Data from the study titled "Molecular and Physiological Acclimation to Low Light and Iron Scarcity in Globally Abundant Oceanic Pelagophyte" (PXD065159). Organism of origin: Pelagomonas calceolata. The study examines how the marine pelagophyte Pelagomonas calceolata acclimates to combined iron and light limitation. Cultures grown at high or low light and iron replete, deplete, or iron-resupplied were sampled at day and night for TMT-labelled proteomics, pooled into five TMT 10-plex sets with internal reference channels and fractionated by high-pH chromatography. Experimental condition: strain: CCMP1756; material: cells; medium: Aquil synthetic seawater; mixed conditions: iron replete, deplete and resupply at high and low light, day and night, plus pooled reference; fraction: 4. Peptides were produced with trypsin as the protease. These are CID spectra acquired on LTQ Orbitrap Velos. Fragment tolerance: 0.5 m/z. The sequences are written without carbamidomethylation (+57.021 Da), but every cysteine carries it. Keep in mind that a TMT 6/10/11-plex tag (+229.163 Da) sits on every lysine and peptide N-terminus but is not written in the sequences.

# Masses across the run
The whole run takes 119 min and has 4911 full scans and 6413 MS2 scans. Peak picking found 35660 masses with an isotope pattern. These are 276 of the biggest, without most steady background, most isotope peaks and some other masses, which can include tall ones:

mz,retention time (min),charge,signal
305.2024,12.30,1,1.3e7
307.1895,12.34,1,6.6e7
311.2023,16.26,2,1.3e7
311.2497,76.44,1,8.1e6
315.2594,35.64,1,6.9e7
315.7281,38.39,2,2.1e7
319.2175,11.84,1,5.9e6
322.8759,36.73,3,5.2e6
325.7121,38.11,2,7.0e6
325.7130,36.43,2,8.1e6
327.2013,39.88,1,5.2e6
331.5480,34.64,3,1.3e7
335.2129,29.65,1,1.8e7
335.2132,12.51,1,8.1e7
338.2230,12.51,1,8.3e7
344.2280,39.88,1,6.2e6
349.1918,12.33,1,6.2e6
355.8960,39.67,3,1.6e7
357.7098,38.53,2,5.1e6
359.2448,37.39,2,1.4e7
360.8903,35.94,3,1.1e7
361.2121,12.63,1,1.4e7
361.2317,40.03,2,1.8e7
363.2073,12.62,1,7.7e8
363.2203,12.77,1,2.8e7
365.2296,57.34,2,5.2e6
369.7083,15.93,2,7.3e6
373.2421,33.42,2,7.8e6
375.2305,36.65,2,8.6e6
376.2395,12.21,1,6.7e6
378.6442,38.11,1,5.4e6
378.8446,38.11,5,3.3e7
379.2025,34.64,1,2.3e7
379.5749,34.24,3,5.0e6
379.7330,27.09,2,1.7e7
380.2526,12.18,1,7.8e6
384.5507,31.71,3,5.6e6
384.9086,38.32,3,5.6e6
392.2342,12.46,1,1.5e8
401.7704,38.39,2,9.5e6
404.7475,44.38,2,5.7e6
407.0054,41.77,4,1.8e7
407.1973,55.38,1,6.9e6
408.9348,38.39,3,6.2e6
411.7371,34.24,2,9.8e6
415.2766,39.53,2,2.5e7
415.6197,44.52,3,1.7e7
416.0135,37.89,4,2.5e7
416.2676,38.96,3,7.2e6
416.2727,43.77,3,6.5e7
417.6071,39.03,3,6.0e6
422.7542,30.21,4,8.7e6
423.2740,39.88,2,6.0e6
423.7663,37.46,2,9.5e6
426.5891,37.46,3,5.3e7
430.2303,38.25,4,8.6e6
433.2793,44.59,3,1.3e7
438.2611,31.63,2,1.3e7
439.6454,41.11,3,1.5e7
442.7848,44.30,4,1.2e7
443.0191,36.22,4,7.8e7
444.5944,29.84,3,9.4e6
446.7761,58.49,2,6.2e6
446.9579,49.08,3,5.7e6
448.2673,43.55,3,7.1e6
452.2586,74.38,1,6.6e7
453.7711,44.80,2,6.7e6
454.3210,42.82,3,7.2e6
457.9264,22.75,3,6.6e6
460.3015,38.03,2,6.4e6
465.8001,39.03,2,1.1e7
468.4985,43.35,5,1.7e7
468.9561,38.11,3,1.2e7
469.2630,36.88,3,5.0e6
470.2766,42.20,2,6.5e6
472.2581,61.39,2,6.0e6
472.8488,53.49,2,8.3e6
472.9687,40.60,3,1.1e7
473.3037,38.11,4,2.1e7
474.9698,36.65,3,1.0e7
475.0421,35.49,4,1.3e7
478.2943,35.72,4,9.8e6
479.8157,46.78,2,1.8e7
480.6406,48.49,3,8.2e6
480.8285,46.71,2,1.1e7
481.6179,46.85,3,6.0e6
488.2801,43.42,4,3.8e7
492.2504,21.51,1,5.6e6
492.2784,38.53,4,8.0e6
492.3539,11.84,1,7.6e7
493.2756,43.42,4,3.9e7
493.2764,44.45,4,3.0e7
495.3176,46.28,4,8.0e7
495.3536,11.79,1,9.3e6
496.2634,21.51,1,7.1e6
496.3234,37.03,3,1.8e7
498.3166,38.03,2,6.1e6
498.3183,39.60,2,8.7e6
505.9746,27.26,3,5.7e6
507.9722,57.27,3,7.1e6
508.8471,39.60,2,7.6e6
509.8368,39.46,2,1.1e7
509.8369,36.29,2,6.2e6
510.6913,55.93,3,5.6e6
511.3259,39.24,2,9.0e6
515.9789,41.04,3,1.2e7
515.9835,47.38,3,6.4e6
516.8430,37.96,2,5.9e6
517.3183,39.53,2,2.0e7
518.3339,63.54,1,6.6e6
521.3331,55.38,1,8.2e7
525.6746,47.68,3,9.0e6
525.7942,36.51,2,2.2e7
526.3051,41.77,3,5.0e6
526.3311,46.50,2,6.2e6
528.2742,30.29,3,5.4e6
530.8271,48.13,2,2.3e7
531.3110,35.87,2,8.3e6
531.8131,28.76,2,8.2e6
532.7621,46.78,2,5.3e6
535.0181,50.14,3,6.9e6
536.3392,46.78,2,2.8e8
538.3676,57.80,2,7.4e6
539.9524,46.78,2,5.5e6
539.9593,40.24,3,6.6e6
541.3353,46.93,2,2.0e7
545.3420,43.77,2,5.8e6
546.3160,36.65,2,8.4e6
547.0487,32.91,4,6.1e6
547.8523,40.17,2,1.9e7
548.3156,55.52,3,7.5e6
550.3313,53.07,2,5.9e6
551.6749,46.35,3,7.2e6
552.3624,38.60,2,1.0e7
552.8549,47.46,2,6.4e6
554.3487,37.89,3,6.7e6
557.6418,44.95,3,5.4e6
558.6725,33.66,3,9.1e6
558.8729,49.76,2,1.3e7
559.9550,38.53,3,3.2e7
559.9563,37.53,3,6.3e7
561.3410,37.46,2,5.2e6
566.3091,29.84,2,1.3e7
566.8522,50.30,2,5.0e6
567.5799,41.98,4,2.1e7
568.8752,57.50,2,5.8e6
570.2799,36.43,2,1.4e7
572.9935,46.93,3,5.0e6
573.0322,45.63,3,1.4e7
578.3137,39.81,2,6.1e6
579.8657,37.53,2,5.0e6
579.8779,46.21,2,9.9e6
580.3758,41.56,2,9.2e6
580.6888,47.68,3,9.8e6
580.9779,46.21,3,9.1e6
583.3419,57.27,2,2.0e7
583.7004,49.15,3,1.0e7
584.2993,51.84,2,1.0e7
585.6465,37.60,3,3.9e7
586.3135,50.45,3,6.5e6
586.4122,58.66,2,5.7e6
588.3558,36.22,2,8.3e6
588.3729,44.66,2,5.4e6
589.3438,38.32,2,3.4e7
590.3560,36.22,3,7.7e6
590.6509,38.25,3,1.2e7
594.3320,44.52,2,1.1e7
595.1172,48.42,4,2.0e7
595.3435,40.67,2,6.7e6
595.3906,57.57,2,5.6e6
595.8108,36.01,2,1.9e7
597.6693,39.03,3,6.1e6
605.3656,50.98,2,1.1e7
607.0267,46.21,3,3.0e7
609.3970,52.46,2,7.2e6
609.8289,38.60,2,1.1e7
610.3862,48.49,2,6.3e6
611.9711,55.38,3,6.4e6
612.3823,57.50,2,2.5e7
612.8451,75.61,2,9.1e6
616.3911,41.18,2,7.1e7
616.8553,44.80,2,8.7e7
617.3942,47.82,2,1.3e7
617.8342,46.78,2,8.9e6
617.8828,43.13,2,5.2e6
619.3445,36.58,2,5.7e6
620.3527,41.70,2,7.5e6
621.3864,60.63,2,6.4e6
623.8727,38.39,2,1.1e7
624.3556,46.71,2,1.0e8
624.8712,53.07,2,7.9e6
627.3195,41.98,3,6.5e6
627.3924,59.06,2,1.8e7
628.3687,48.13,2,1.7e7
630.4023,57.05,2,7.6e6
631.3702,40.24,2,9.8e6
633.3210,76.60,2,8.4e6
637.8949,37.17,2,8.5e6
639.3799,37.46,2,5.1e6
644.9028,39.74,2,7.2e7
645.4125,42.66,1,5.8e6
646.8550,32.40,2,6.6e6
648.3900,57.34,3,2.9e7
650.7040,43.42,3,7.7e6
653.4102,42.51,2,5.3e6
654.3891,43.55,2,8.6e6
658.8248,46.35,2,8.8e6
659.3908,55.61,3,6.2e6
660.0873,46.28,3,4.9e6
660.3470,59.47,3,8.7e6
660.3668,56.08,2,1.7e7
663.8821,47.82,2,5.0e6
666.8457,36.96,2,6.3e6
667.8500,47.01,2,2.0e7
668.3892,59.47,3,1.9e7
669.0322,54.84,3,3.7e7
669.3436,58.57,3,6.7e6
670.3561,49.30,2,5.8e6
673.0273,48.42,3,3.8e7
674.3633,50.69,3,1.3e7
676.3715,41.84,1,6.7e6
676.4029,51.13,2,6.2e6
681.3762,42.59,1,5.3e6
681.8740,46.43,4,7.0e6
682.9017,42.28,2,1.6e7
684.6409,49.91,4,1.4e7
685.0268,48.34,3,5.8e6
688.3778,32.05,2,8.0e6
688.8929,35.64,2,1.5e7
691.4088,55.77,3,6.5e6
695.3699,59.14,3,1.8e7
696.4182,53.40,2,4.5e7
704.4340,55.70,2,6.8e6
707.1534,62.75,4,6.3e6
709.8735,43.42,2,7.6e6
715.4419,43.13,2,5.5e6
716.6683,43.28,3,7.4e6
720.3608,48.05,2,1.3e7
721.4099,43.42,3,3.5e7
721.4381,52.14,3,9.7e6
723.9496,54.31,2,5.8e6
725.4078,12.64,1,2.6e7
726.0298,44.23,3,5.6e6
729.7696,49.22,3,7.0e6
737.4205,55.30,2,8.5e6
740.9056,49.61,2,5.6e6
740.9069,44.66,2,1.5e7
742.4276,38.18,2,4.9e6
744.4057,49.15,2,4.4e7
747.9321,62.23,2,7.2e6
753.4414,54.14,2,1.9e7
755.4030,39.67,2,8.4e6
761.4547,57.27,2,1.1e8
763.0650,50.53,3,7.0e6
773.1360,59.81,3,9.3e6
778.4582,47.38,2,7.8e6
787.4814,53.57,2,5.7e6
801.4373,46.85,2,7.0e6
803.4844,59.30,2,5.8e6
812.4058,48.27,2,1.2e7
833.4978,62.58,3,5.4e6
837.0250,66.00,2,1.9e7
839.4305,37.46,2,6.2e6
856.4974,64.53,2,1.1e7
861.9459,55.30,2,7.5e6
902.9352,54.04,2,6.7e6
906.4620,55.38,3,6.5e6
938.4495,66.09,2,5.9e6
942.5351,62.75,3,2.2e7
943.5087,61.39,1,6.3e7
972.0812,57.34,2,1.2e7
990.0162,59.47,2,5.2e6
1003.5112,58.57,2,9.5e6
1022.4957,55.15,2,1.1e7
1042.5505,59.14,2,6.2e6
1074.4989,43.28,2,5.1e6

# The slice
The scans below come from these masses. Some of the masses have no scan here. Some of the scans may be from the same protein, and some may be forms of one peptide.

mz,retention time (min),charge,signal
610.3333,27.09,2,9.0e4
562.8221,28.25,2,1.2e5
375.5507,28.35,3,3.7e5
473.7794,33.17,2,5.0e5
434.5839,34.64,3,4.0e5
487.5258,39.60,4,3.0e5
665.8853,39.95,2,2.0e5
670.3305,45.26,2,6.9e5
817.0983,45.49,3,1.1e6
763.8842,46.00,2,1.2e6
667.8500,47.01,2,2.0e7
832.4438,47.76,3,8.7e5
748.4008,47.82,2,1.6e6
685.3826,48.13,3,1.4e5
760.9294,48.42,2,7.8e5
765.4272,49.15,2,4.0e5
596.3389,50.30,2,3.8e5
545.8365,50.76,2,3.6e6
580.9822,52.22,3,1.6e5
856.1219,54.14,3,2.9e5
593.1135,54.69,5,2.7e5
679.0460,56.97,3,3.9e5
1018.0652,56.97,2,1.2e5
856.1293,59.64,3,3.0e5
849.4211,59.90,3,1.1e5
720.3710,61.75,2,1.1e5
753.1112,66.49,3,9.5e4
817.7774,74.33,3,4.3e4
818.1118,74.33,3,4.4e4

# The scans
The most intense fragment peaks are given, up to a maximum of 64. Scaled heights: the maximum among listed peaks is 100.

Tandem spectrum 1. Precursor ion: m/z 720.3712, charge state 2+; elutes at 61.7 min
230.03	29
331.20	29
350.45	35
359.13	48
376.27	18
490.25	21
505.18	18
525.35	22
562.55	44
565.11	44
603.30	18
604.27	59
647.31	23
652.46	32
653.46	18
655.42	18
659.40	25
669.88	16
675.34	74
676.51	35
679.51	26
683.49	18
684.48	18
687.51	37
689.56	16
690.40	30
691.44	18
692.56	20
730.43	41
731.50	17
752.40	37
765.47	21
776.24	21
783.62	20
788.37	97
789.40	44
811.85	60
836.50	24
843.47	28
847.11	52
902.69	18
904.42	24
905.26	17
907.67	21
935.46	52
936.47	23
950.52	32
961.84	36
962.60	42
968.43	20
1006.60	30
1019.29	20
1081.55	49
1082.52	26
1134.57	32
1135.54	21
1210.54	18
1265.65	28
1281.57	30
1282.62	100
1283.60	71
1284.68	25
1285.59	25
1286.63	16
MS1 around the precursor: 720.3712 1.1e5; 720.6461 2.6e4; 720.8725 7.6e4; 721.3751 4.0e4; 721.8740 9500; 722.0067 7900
Suggested sequence: EMNALFAQMR (confidence 99%)
Ions assigned: y4 505.18, y5 652.46, y6 765.47, y7 836.50, y8 950.52, y9 1081.55, b1 359.13, b2 490.25, b3 604.27, b4 675.34, b5 788.37, b6 935.46, b7 1006.60, b8 1134.57, b9 1265.65, a1 331.20, a4 647.31, y5 M+1 653.46, b4 M+1 676.51, b5 M+1 789.40, b6 M+1 936.47, y9 M+1 1082.52, b8 M+1 1135.54

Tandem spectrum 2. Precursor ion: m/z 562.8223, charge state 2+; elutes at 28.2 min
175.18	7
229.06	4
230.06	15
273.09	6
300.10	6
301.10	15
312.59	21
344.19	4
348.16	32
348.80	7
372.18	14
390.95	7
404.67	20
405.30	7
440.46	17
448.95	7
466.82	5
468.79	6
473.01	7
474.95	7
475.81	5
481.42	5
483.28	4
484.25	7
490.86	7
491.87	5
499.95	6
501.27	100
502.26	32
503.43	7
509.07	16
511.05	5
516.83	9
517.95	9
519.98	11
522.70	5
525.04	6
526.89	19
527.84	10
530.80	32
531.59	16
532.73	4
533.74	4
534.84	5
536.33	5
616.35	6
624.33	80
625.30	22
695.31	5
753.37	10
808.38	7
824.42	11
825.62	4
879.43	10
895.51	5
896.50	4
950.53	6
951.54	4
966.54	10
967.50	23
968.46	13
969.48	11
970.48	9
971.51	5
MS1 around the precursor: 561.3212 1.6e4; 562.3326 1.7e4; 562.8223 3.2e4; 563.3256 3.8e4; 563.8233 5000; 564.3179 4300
Suggested sequence: AAHDALAAR (confidence 99%)
Ions assigned: y1 175.18, y5 501.27, y6 616.35, y7 753.37, y8 824.42, b1 301.10, b2 372.18, b4 624.33, b4²⁺ 312.59, b5 695.31, b5²⁺ 348.16, b6 808.38, b6²⁺ 404.67, b7 879.43, b8 950.53, y2-NH3 229.06, y5-H2O 483.28, y5-NH3 484.25, a1 273.09, a2 344.19, y5 M+1 502.26, b4 M+1 625.30, b8 M+1 951.54

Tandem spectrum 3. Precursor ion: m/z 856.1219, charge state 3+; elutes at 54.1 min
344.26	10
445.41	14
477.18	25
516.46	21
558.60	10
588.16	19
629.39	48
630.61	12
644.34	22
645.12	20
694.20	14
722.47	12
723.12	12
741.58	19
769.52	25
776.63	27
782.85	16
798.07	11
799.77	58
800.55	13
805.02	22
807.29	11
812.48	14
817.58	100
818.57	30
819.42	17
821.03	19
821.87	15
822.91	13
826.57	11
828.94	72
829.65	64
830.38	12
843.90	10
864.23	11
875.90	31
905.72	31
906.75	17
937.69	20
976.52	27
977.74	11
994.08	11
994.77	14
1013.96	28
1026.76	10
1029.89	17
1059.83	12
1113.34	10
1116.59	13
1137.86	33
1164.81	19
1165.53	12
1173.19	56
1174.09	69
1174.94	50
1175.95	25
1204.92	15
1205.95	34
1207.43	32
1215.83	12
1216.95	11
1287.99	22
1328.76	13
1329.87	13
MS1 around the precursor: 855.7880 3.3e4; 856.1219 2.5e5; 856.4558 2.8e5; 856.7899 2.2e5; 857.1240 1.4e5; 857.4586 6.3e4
Suggested sequence: NTALFEAM[Oxidation]GVLKPNECAAR (confidence 99%)
Ions assigned: y7 817.58, y8²⁺ 588.16, y9 1287.99, y10²⁺ 694.20, y11²⁺ 722.47, b1 344.26, b2 445.41, b3 516.46, b4 629.39, b5 776.63, b6 905.72, b7 976.52, b12²⁺ 875.90, y7 M+1 818.57, b6 M+1 906.75

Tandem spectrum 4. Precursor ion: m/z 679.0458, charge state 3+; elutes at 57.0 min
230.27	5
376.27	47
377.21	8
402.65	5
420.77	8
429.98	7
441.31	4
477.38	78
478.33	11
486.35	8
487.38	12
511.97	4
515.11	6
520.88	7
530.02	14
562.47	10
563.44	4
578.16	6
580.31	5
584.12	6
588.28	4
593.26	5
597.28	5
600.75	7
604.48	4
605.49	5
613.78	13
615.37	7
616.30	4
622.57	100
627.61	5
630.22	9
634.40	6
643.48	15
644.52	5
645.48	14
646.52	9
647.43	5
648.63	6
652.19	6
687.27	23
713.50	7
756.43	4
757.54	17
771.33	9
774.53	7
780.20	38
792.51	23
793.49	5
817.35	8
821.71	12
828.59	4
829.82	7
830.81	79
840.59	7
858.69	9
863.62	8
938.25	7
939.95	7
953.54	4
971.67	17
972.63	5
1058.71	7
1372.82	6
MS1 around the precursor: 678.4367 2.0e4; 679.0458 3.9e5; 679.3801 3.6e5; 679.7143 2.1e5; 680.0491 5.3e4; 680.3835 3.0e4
Suggested sequence: QGLSAATLSNAEWTK (confidence 99%)
Ions assigned: y1 376.27, y2 477.38, y4 792.51, y5 863.62, b4 615.37, b6 757.54, b7 858.69, b7²⁺ 429.98, b8 971.67, b8²⁺ 486.35, b9 1058.71, b9²⁺ 530.02, b11²⁺ 622.57, b12 1372.82, b12²⁺ 687.27, b13²⁺ 780.20, b14²⁺ 830.81, y3-H2O 645.48, y4-H2O 774.53, b7-H2O 840.59, b9-H2O²⁺ 520.88, b14-H2O²⁺ 821.71, y1 M+1 377.21, y2 M+1 478.33, y4 M+1 793.49, b8 M+1 972.63

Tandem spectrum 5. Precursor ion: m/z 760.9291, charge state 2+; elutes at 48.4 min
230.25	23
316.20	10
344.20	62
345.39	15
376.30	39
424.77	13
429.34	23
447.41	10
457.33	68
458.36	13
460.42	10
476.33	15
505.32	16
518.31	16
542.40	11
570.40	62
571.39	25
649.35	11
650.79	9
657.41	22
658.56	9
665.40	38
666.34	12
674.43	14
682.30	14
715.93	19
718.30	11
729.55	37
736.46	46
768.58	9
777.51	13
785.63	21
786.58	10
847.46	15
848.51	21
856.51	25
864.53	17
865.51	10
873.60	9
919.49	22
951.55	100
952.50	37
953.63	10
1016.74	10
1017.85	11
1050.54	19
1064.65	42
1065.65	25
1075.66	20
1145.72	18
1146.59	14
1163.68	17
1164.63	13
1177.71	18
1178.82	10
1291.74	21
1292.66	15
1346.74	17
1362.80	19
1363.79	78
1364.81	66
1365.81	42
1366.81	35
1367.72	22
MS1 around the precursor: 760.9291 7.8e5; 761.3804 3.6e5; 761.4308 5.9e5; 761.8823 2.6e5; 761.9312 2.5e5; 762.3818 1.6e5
Suggested sequence: NLLSQACEK (confidence 99%)
Ions assigned: y1 376.30, y2 505.32, y3 665.40, y4 736.46, y5 864.53, y6 951.55, y6²⁺ 476.33, y7 1064.65, y8 1177.71, b1 344.20, b2 457.33, b3 570.40, b4 657.41, b5 785.63, b6 856.51, b8 1145.72, y5-NH3 847.46, a1 316.20, a2 429.34, a3 542.40, b2 M+1 458.36, b3 M+1 571.39, b4 M+1 658.56, y3 M+1 666.34, b5 M+1 786.58, y5 M+1 865.51, y6 M+1 952.50, y7 M+1 1065.65, b8 M+1 1146.59, y8 M+1 1178.82

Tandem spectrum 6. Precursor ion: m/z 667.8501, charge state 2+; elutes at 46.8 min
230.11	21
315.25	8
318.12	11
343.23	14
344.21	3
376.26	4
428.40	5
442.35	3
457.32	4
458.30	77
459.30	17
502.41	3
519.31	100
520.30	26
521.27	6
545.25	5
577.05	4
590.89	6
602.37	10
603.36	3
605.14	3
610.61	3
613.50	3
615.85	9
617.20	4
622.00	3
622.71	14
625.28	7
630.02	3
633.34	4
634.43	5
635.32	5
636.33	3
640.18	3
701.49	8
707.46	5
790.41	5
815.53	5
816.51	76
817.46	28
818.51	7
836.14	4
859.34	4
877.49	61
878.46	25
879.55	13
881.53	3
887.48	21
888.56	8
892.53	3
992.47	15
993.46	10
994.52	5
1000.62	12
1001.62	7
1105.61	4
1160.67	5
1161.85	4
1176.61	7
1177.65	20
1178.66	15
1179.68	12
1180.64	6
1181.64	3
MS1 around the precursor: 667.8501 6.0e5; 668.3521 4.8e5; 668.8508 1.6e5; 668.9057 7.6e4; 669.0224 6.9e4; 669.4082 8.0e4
Suggested sequence: IDSGVDAICR (confidence 99%)
Ions assigned: y4 519.31, y5 634.43, y7 790.41, y8 877.49, y9 992.47, b1 343.23, b2 458.30, b3 545.25, b4 602.37, b5 701.49, b6 816.51, b7 887.48, b8 1000.62, b9 1160.67, y2-NH3 318.12, y8-H2O 859.34, a1 315.25, b2 M+1 459.30, y4 M+1 520.30, b4 M+1 603.36, b6 M+1 817.46, y8 M+1 878.46, b7 M+1 888.56, y9 M+1 993.46, b8 M+1 1001.62, b9 M+1 1161.85

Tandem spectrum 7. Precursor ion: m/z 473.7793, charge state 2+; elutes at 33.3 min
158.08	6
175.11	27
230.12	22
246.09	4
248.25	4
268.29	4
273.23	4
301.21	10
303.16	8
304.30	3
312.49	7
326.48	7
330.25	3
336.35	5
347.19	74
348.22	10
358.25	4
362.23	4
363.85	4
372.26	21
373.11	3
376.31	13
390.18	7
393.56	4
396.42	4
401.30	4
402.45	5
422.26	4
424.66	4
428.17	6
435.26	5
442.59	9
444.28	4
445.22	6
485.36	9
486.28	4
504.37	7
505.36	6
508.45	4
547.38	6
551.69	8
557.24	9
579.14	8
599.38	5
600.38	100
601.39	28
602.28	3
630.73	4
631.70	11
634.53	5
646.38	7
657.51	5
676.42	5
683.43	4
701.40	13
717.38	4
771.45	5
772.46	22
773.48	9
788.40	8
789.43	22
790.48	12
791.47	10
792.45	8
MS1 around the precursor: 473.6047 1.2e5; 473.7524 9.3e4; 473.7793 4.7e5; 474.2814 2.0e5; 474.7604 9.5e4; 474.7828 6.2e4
Suggested sequence: AALDTAR (confidence 85%); alternatively something unlisted (confidence 15%)
Ions assigned: y1 175.11, y2 246.09, y3 347.19, y6 646.38, b1 301.21, b2 372.26, b3 485.36, b4 600.38, b5 701.40, b6 772.46, y1-NH3 158.08, y3-NH3 330.25, y4-H2O 444.28, y4-NH3 445.22, y5-H2O 557.24, b5-H2O 683.43, a1 273.23, b2 M+1 373.11, b3 M+1 486.28, b4 M+1 601.39, b6 M+1 773.48

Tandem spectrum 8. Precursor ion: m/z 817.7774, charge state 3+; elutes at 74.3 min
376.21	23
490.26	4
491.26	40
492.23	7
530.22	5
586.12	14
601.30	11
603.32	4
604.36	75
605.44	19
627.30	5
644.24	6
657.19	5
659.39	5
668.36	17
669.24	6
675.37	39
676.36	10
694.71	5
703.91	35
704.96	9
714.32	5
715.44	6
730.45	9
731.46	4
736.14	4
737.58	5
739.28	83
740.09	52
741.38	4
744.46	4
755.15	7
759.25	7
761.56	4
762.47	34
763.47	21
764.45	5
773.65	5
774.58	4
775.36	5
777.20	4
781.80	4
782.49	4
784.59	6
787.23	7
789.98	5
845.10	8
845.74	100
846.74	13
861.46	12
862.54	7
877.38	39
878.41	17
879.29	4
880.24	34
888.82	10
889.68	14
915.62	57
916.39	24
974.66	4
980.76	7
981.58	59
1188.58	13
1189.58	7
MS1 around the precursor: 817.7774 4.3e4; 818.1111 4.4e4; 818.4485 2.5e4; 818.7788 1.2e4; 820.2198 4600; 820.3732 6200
Suggested sequence: AAGDDAFPTIM[Oxidation]AAIVSAIDK (confidence 99%)
Ions assigned: y1 376.21, y2 491.26, y3 604.36, y4 675.37, y5 762.47, y6 861.46, y7 974.66, b7 877.38, b10 1188.58, b11²⁺ 668.36, b12²⁺ 703.91, b15²⁺ 845.74, b16²⁺ 888.82, y5-H2O 744.46, b17-H2O²⁺ 915.62, b13²⁺ or y12²⁺ 739.28, y2 M+1 492.23, y3 M+1 605.44, y4 M+1 676.36, y5 M+1 763.47, y6 M+1 862.54, b7 M+1 878.41, b10 M+1 1189.58

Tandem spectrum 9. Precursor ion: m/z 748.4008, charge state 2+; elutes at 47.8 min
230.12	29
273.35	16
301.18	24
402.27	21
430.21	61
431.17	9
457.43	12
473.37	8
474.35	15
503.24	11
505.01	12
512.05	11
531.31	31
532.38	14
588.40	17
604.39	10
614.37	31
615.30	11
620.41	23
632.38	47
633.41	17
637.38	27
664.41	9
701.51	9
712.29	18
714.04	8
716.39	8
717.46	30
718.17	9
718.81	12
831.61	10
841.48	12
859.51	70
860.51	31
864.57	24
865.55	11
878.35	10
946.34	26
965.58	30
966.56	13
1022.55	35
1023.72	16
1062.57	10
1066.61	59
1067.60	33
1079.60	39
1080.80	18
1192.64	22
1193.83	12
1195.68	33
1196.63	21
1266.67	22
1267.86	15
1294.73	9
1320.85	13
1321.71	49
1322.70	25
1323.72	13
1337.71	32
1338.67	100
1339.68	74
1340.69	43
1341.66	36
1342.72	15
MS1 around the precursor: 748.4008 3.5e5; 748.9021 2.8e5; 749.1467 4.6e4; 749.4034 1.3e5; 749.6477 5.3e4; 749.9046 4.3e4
Suggested sequence: AETTLNYGLER (confidence 99%)
Ions assigned: y4 474.35, y5 637.38, y7 864.57, y8 965.58, y9 1066.61, y10 1195.68, b1 301.18, b2 430.21, b3 531.31, b4 632.38, b6 859.51, b7 1022.55, b8 1079.60, b9 1192.64, b10 1321.71, b4-H2O 614.37, b6-H2O 841.48, b8-NH3 1062.57, a1 273.35, a2 402.27, a3 503.24, a4 604.39, a5 717.46, b2 M+1 431.17, b3 M+1 532.38, b4-H2O M+1 615.30, b4 M+1 633.41, b6 M+1 860.51, y7 M+1 865.55, y8 M+1 966.56, b7 M+1 1023.72, y9 M+1 1067.60, b8 M+1 1080.80, b9 M+1 1193.83, y10 M+1 1196.63, b10 M+1 1322.70

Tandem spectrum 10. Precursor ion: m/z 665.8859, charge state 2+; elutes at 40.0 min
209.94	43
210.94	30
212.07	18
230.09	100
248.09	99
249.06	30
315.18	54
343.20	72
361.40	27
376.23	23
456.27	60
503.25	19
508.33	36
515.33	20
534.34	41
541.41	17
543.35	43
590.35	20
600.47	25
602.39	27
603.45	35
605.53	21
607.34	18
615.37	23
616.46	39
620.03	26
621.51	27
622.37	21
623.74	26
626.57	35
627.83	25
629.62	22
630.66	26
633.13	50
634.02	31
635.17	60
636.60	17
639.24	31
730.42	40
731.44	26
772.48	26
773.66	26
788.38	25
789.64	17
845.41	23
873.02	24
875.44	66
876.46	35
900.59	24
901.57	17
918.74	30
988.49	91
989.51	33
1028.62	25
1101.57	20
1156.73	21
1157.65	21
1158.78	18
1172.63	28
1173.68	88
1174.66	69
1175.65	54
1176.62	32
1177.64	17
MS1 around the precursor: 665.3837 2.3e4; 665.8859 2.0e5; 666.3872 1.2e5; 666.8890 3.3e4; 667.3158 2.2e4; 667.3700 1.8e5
Suggested sequence: LLSTQQQQR (confidence 95%)
Ions assigned: y6 788.38, y7 875.44, y8 988.49, b1 343.20, b2 456.27, b3 543.35, b5 772.48, b6 900.59, b7 1028.62, b8 1156.73, a1 315.18, a3 515.33, y7 M+1 876.46, b6 M+1 901.57, y8 M+1 989.51

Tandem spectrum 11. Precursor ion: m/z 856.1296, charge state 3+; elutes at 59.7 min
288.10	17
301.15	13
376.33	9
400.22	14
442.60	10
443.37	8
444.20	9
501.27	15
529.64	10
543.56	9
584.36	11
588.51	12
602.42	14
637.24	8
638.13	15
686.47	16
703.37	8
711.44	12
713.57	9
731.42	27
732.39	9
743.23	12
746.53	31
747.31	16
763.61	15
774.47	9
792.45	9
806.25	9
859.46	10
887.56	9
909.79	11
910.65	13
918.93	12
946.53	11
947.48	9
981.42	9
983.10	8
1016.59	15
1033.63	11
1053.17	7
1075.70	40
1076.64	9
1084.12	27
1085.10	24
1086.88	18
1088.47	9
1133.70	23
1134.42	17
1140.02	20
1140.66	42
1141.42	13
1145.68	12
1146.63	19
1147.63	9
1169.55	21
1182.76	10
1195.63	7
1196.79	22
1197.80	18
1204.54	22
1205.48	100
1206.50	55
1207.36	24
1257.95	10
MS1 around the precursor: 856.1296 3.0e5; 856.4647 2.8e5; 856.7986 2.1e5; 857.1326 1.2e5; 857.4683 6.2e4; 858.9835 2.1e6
Suggested sequence: AVTTEQSEAFQEELKELR (confidence 99%)
Ions assigned: y2 288.10, y4 774.47, y5 887.56, y6 1016.59, y7 1145.68, y8²⁺ 637.24, y10²⁺ 746.53, y13²⁺ 918.93, y14²⁺ 983.10, y15²⁺ 1033.63, y16²⁺ 1084.12, y17²⁺ 1133.70, b1 301.15, b2 400.22, b3 501.27, b4 602.42, b5 731.42, b6 859.46, b7 946.53, b9 1146.63, b15²⁺ 1075.70, b16²⁺ 1140.02, b17²⁺ 1196.79, b4-H2O 584.36, a5 703.37, b5 M+1 732.39, b9 M+1 1147.63

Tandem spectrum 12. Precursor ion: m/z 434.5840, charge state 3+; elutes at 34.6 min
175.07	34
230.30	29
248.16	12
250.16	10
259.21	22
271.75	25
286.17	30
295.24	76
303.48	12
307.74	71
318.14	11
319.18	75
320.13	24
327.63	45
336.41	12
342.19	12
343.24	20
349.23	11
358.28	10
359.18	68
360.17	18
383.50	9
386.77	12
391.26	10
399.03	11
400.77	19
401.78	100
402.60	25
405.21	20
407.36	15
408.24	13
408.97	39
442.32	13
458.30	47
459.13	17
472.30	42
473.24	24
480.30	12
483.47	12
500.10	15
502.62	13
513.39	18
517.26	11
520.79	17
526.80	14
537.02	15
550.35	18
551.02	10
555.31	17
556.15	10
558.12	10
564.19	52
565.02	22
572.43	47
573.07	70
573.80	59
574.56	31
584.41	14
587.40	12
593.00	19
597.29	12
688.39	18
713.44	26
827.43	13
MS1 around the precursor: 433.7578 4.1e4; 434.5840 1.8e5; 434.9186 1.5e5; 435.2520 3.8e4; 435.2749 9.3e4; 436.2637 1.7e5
Suggested sequence: LRDTEVPSR (confidence 99%)
Ions assigned: y1 175.07, y3 359.18, y4 458.30, y5 587.40, y6 688.39, y8²⁺ 480.30, b1 343.24, b2²⁺ 250.16, b3²⁺ 307.74, b4²⁺ 358.28, b6²⁺ 472.30, b7²⁺ 520.79, b8²⁺ 564.19, y3-NH3 342.19, y3 M+1 360.17, y4 M+1 459.13

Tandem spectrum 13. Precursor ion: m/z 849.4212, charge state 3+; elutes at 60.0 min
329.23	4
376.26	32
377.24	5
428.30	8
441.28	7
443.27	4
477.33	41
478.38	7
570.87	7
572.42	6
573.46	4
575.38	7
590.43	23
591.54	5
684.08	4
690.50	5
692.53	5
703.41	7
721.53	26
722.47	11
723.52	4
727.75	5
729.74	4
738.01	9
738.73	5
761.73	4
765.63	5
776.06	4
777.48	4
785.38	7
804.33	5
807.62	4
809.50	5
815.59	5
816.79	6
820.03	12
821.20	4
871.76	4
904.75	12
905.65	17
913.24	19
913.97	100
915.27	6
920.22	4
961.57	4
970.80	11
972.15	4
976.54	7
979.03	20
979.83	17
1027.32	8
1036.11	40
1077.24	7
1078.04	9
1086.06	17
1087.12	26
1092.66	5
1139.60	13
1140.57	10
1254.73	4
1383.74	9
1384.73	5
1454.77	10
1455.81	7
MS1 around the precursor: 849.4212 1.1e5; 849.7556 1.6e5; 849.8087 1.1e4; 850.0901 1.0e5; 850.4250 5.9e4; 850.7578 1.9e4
Suggested sequence: VVFN[Deamidated]GDNYDEANQEMLTK (confidence 90%); alternatively VVFNGDN[Deamidated]YDEANQEMLTK (confidence 5%)
Ions assigned (first sequence): y1 376.26, y2 477.33, y3 590.43, y4 721.53, y7 1092.66, b1 329.23, b2 428.30, b3 575.38, b4 690.50, b7 976.54, b8 1139.60, b9 1254.73, b10 1383.74, b10²⁺ 692.53, b11 1454.77, b14²⁺ 913.24, b15²⁺ 979.03, b17²⁺ 1086.06, y3-H2O 572.42, y4-H2O 703.41, y6-NH3 961.57, b12-H2O²⁺ 776.06, y1 M+1 377.24, y2 M+1 478.38, y3 M+1 591.54, y4 M+1 722.47, b8 M+1 1140.57, b10 M+1 1384.73, b11 M+1 1455.81

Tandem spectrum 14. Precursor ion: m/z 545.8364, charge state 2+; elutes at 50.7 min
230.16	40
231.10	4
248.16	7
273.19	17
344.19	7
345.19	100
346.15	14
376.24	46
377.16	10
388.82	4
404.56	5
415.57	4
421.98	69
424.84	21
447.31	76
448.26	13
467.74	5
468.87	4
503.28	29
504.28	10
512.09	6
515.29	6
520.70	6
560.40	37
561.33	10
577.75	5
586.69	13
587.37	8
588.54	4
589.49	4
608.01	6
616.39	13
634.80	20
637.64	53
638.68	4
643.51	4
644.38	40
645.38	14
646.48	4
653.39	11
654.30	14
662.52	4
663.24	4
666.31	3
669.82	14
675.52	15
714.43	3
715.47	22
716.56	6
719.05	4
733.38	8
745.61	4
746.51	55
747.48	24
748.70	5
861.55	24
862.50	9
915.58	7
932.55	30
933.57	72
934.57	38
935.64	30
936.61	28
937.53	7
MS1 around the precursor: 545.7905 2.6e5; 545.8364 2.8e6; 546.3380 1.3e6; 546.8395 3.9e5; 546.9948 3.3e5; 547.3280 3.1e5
Suggested sequence: no peptide assigned

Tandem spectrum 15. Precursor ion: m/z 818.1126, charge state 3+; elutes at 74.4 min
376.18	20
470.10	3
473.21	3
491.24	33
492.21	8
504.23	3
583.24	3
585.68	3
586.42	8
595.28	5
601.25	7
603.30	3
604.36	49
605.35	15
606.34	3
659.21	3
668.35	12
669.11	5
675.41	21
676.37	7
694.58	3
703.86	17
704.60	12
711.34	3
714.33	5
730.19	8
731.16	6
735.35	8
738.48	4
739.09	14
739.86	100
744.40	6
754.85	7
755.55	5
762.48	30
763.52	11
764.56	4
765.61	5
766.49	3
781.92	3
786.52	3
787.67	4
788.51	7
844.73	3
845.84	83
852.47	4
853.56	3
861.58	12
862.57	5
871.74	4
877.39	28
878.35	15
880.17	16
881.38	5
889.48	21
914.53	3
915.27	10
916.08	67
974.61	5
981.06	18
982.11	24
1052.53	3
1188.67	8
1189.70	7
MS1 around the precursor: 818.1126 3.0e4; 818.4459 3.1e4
Suggested sequence: AAGDDAFPTIM[Oxidation]AAIVSAIDK via the M+1 peak (confidence 98%)
Ions assigned: y1 376.18, y2 491.24, y3 604.36, y4 675.41, y5 762.48, y7 974.61, b7 877.39, b10 1188.67, b11²⁺ 668.35, b12²⁺ 703.86, b15²⁺ 845.84, b18²⁺ 981.06, y5-H2O 744.40, b16-H2O²⁺ 880.17, y12²⁺ or b13²⁺ 739.86, y6 or y14²⁺ 861.58, y2 M+1 492.21, y3 M+1 605.35, y4 M+1 676.37, y5 M+1 763.52, b7 M+1 878.35, b10 M+1 1189.70

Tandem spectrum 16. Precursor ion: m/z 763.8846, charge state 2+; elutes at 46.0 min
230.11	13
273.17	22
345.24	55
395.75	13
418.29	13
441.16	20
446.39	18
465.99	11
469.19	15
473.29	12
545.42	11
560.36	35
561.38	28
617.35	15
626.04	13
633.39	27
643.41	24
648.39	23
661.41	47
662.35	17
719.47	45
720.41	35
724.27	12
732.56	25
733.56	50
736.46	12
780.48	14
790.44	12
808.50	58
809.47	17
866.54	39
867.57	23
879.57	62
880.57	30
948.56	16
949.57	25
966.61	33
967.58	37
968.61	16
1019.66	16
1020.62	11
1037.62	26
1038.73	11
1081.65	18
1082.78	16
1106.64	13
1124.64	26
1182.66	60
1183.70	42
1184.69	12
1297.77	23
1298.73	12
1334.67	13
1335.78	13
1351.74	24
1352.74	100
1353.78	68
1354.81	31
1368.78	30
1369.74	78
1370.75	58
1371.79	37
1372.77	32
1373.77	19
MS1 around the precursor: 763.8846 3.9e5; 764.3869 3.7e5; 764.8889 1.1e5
Suggested sequence: DTNTFASASLDR (confidence 99%)
Ions assigned: y5 561.38, y6 648.39, y7 719.47, y8 866.54, y9 967.58, y10 1081.65, y11 1182.66, b1 345.24, b2 446.39, b3 560.36, b4 661.41, b5 808.50, b6 879.57, b7 966.61, b8 1037.62, b9 1124.64, b11 1352.74, y2-NH3 273.17, y4-NH3 473.29, b4-H2O 643.41, b5-H2O 790.44, b7-H2O 948.56, b8-H2O 1019.66, b9-H2O 1106.64, b11-H2O 1334.67, b11-NH3 1335.78, a2 418.29, a4 633.39, a5 780.48, b7-NH3 or y9-H2O 949.57, b4 M+1 662.35, b5 M+1 809.47, y8 M+1 867.57, b6 M+1 880.57, y9 M+1 968.61, b8-H2O M+1 1020.62, b8 M+1 1038.73, y11 M+1 1183.70, b11 M+1 1353.78

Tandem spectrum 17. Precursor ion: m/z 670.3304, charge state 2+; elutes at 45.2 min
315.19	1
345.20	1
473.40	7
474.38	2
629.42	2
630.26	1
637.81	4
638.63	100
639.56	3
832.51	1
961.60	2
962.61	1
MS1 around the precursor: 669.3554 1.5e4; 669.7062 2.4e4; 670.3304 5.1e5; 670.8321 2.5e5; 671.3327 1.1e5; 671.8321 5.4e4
Suggested sequence: DLSMGVEGM[Oxidation]R (confidence 75%); alternatively DLSM[Oxidation]GVEGMR (confidence 5%); alternatively something unlisted (confidence 20%)
Ions assigned (first sequence): b1 345.20, b6 832.51, b7 961.60, b7 M+1 962.61

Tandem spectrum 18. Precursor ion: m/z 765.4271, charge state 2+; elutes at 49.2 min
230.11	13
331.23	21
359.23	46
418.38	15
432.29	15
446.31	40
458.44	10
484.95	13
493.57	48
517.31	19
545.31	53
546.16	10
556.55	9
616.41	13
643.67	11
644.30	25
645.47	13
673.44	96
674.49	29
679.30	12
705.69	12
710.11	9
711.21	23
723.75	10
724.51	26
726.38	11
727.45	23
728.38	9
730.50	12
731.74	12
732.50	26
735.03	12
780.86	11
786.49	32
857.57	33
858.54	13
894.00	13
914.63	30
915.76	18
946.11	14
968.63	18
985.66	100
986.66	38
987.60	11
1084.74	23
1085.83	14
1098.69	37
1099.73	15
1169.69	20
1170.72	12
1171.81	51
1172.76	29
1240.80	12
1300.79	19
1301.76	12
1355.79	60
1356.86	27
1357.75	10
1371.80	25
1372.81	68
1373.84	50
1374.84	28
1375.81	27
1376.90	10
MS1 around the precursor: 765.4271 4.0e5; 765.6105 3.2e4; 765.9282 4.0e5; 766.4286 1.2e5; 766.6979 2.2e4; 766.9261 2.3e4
Suggested sequence: ESVQLQAIAADR (confidence 99%)
Ions assigned: y4 432.29, y6 616.41, y8 857.57, y9²⁺ 493.57, y10 1084.74, y11 1171.81, b1 359.23, b2 446.31, b4 673.44, b5 786.49, b6 914.63, b8 1098.69, b9 1169.69, b10 1240.80, b11 1355.79, y7-NH3 727.45, a1 331.23, a2 418.38, a3 517.31, y5 or b3 545.31, b7-NH3 or y9-NH3 968.63, y9 or b7 985.66, b4 M+1 674.49, y7-NH3 M+1 728.38, y8 M+1 858.54, b6 M+1 915.76, y10 M+1 1085.83, b8 M+1 1099.73, b9 M+1 1170.72, y11 M+1 1172.76, b11 M+1 1356.86

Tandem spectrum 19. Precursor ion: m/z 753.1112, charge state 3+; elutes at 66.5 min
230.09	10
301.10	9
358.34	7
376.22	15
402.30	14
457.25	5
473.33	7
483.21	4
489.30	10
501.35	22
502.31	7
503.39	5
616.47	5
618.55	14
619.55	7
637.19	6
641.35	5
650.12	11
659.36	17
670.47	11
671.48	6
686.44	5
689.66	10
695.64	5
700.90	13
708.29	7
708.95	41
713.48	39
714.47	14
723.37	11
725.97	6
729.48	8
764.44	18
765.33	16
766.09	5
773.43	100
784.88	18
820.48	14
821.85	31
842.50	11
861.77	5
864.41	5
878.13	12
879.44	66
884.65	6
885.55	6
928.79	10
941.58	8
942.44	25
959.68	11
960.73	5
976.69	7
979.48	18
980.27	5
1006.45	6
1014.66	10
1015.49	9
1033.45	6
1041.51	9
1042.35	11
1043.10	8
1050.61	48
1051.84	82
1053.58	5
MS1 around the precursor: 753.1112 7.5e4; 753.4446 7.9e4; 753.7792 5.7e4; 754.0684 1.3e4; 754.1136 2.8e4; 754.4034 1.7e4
Suggested sequence: ATVPDEVKTELLQSIR (confidence 99%)
Ions assigned: y5 616.47, y6 729.48, y8 959.68, y9²⁺ 659.36, y11²⁺ 773.43, y13²⁺ 879.44, y14²⁺ 928.79, y15²⁺ 979.48, b1 301.10, b2 402.30, b3 501.35, b5 713.48, b6 842.50, b7 941.58, b9²⁺ 700.90, b11²⁺ 821.85, b12²⁺ 878.13, b13²⁺ 942.44, b15²⁺ 1042.35, y3-NH3 358.34, b14-H2O²⁺ 976.69, a3 473.33, b8²⁺ or y9-H2O²⁺ 650.12, b3 M+1 502.31, b5 M+1 714.47, y8 M+1 960.73

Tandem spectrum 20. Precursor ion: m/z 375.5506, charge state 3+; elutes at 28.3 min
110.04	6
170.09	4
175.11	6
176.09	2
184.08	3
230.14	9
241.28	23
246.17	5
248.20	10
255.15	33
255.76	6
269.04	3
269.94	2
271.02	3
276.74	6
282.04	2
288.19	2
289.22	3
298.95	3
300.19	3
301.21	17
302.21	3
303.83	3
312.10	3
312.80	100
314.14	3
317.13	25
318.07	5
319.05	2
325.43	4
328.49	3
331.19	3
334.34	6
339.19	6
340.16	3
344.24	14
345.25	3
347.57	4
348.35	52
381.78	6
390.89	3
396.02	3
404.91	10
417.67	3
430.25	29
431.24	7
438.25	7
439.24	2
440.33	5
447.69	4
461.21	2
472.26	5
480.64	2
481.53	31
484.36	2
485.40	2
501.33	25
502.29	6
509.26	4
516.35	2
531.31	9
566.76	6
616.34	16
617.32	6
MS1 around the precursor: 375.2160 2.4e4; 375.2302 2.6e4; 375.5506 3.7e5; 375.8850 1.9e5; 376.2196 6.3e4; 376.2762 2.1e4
Same neutral mass as scan 2, at another charge and at about the same time. The peaks in common include scan 2's b1, b4²⁺, b5²⁺, b6²⁺, y1, y5 and y6.
Suggested sequence: AAHDALAAR (confidence 99%)
Ions assigned: y1 175.11, y2 246.17, y3 317.13, y4 430.25, y5 501.33, y6 616.34, b1 301.21, b3 509.26, b3²⁺ 255.15, b4²⁺ 312.80, b5²⁺ 348.35, b6²⁺ 404.91, a2 344.24, imm. H 110.04, y5 M+1 502.29, y6 M+1 617.32

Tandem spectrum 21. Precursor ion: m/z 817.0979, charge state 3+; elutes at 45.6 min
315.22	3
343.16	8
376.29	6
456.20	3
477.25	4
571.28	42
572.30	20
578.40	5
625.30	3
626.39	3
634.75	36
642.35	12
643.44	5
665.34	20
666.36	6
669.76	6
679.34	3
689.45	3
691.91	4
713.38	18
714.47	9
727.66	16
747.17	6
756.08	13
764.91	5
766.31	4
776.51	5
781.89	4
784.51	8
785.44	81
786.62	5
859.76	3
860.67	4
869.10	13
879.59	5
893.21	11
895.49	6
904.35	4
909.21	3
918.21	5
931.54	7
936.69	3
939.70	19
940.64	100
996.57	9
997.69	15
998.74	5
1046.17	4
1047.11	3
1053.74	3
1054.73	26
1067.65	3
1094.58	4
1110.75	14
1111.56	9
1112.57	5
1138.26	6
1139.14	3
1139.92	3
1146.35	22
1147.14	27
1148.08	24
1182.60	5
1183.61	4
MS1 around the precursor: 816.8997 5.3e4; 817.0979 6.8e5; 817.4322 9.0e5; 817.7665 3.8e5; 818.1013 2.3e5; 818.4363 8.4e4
Suggested sequence: LLDAAPEQDRDTTESTTK (confidence 99%)
Ions assigned: y1 376.29, y2 477.25, y3 578.40, y4 665.34, y6 895.49, y7 996.57, y8 1111.56, y9²⁺ 634.75, y10²⁺ 691.91, y11²⁺ 756.08, y13²⁺ 869.10, y14²⁺ 904.35, y16²⁺ 997.69, b1 343.16, b2 456.20, b3 571.28, b4 642.35, b5 713.38, b8 1067.65, b9 1182.60, b10²⁺ 669.76, b11²⁺ 727.66, b14²⁺ 893.21, a1 315.22, b3 M+1 572.30, b4 M+1 643.44, y4 M+1 666.36, b5 M+1 714.47, y8 M+1 1112.57, b9 M+1 1183.61

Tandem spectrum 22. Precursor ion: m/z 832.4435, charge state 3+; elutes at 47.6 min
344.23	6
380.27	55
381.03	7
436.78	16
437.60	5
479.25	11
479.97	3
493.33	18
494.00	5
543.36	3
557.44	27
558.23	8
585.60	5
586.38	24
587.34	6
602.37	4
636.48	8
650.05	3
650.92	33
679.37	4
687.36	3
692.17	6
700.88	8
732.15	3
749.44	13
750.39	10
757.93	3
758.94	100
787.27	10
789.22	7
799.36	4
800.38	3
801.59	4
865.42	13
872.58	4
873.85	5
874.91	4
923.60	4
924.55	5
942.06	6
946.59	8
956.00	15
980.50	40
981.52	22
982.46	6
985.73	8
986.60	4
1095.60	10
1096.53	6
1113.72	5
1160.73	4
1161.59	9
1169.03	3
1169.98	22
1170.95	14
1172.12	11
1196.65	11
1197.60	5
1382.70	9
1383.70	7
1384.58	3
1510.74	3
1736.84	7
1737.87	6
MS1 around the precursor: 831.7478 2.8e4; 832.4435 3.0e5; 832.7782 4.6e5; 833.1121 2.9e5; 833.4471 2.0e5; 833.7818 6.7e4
Suggested sequence: GKDLIQGETDGSSYPSGGLR (confidence 99%)
Ions assigned: y6 586.38, y7 749.44, y9 923.60, y10 980.50, y11 1095.60, y12 1196.65, y14 1382.70, y15 1510.74, y17 1736.84, b3²⁺ 380.27, b4 872.58, b4²⁺ 436.78, b5 985.73, b5²⁺ 493.33, b6 1113.72, b6²⁺ 557.44, b11²⁺ 787.27, b14²⁺ 956.00, b19²⁺ 1161.59, b14-H2O²⁺ 946.59, b13-H2O²⁺ or b13-NH3²⁺ 865.42, y6 M+1 587.34, y10 M+1 981.52, b5 M+1 986.60, y11 M+1 1096.53, y12 M+1 1197.60, y14 M+1 1383.70, y17 M+1 1737.87

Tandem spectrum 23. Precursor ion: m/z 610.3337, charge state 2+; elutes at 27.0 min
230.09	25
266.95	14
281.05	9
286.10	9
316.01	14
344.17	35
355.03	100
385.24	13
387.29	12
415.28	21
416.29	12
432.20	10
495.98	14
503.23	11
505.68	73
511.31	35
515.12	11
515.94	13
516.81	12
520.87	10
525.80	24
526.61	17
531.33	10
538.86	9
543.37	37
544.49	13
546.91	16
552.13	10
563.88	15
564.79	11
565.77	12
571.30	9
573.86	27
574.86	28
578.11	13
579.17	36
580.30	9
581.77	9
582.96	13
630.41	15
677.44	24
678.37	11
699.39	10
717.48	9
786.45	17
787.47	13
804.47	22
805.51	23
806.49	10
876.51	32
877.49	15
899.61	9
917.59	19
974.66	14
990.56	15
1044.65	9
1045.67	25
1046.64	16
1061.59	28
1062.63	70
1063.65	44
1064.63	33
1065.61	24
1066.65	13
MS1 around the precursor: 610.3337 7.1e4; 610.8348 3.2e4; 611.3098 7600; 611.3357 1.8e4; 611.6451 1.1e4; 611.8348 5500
Suggested sequence: NAQSSSLGAR (confidence 99%)
Ions assigned: y4 416.29, y5 503.23, y7 677.44, y8 805.51, y9 876.51, b1 344.17, b2 415.28, b3 543.37, b4 630.41, b5 717.48, b6 804.47, b7 917.59, b8 974.66, b9 1045.67, b5-H2O 699.39, b6-H2O 786.45, b7-H2O 899.61, a2 387.29, b3 M+1 544.49, y7 M+1 678.37, y8 M+1 806.49, y9 M+1 877.49, b9 M+1 1046.64

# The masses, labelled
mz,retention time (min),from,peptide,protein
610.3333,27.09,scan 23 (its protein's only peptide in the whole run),NAQSSSLGAR,Methyltransferase FkbM domain-containing protein (A0A8J2T2J7) (rests on one peptide)
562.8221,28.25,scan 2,AAHDALAAR,Deoxyuridine 5'-triphosphate nucleotidohydrolase (A0A7S4E5V9)
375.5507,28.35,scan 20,AAHDALAAR,Deoxyuridine 5'-triphosphate nucleotidohydrolase (A0A7S4E5V9)
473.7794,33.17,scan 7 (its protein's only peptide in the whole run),AALDTAR,Cilia- and flagella-associated protein 52 (A0A7S3ZV62) (rests on one peptide)
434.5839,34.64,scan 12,LRDTEVPSR,Plus3 domain-containing protein (A0A7S4A040)
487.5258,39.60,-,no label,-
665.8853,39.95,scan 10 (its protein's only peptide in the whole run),LLSTQQQQR,WW domain-containing protein (A0A8J2WQS7) (rests on one peptide)
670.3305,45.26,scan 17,DLSMGVEGM[Oxidation]R (uncertain),"GS catalytic domain-containing protein (A0A8J2S3P4), if the peptide is right"
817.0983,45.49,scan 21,LLDAAPEQDRDTTESTTK,Coatomer subunit beta' (A0A7S3ZMY1)
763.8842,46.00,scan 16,DTNTFASASLDR,Coatomer subunit beta' (A0A7S3ZMY1)
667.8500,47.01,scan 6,IDSGVDAICR,GS catalytic domain-containing protein (A0A8J2S3P4)
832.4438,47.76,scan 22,GKDLIQGETDGSSYPSGGLR,GS catalytic domain-containing protein (A0A8J2S3P4)
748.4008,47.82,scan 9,AETTLNYGLER,Coatomer subunit beta' (A0A7S3ZMY1)
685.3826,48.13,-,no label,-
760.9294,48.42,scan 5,NLLSQACEK,Plus3 domain-containing protein (A0A7S4A040)
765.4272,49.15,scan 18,ESVQLQAIAADR,Uncharacterized protein (A0A8J2SVY0)
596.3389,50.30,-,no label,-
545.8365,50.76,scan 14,no label,-
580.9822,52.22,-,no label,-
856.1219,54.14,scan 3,NTALFEAM[Oxidation]GVLKPNECAAR,GS catalytic domain-containing protein (A0A8J2S3P4)
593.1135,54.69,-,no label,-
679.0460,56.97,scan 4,QGLSAATLSNAEWTK,GS catalytic domain-containing protein (A0A8J2S3P4)
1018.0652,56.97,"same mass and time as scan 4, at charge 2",QGLSAATLSNAEWTK,GS catalytic domain-containing protein (A0A8J2S3P4)
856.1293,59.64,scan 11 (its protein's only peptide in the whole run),AVTTEQSEAFQEELKELR,AAA+ ATPase domain-containing protein (A0A8J2SXJ0) (rests on one peptide)
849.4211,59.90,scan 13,VVFN[Deamidated]GDNYDEANQEMLTK (site uncertain),GS catalytic domain-containing protein (A0A8J2S3P4)
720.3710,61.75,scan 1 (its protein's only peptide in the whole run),EMNALFAQMR,Uncharacterized protein (A0A8J2S5S9) (rests on one peptide)
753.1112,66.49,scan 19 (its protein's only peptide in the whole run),ATVPDEVKTELLQSIR,Transcription and mRNA export factor ENY2 (A0A7S3ZV17) (rests on one peptide)
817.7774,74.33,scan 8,AAGDDAFPTIM[Oxidation]AAIVSAIDK,GS catalytic domain-containing protein (A0A8J2S3P4)
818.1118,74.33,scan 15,AAGDDAFPTIM[Oxidation]AAIVSAIDK via the M+1 peak,GS catalytic domain-containing protein (A0A8J2S3P4)

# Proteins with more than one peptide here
- Scans 3, 4, 6, 8, 13, 15 and 22: 6 peptides of GS catalytic domain-containing protein (PECAL_1P07940, A0A8J2S3P4). These scans cover residues 48-62, 125-144, 371-390, 531-548, 554-563 and 569-587 of its 711 residues. Scan 17 may belong here too.
- Scans 5 and 12: 2 peptides of Plus3 domain-containing protein (PCAL00307_LOCUS14990, A0A7S4A040). These scans cover residues 423-431 and 445-453 of its 587 residues.
- Scans 9, 16 and 21: 3 peptides of Coatomer subunit beta' (PCAL00307_LOCUS3821, A0A7S3ZMY1). These scans cover residues 154-165, 263-273 and 666-683 of its 933 residues.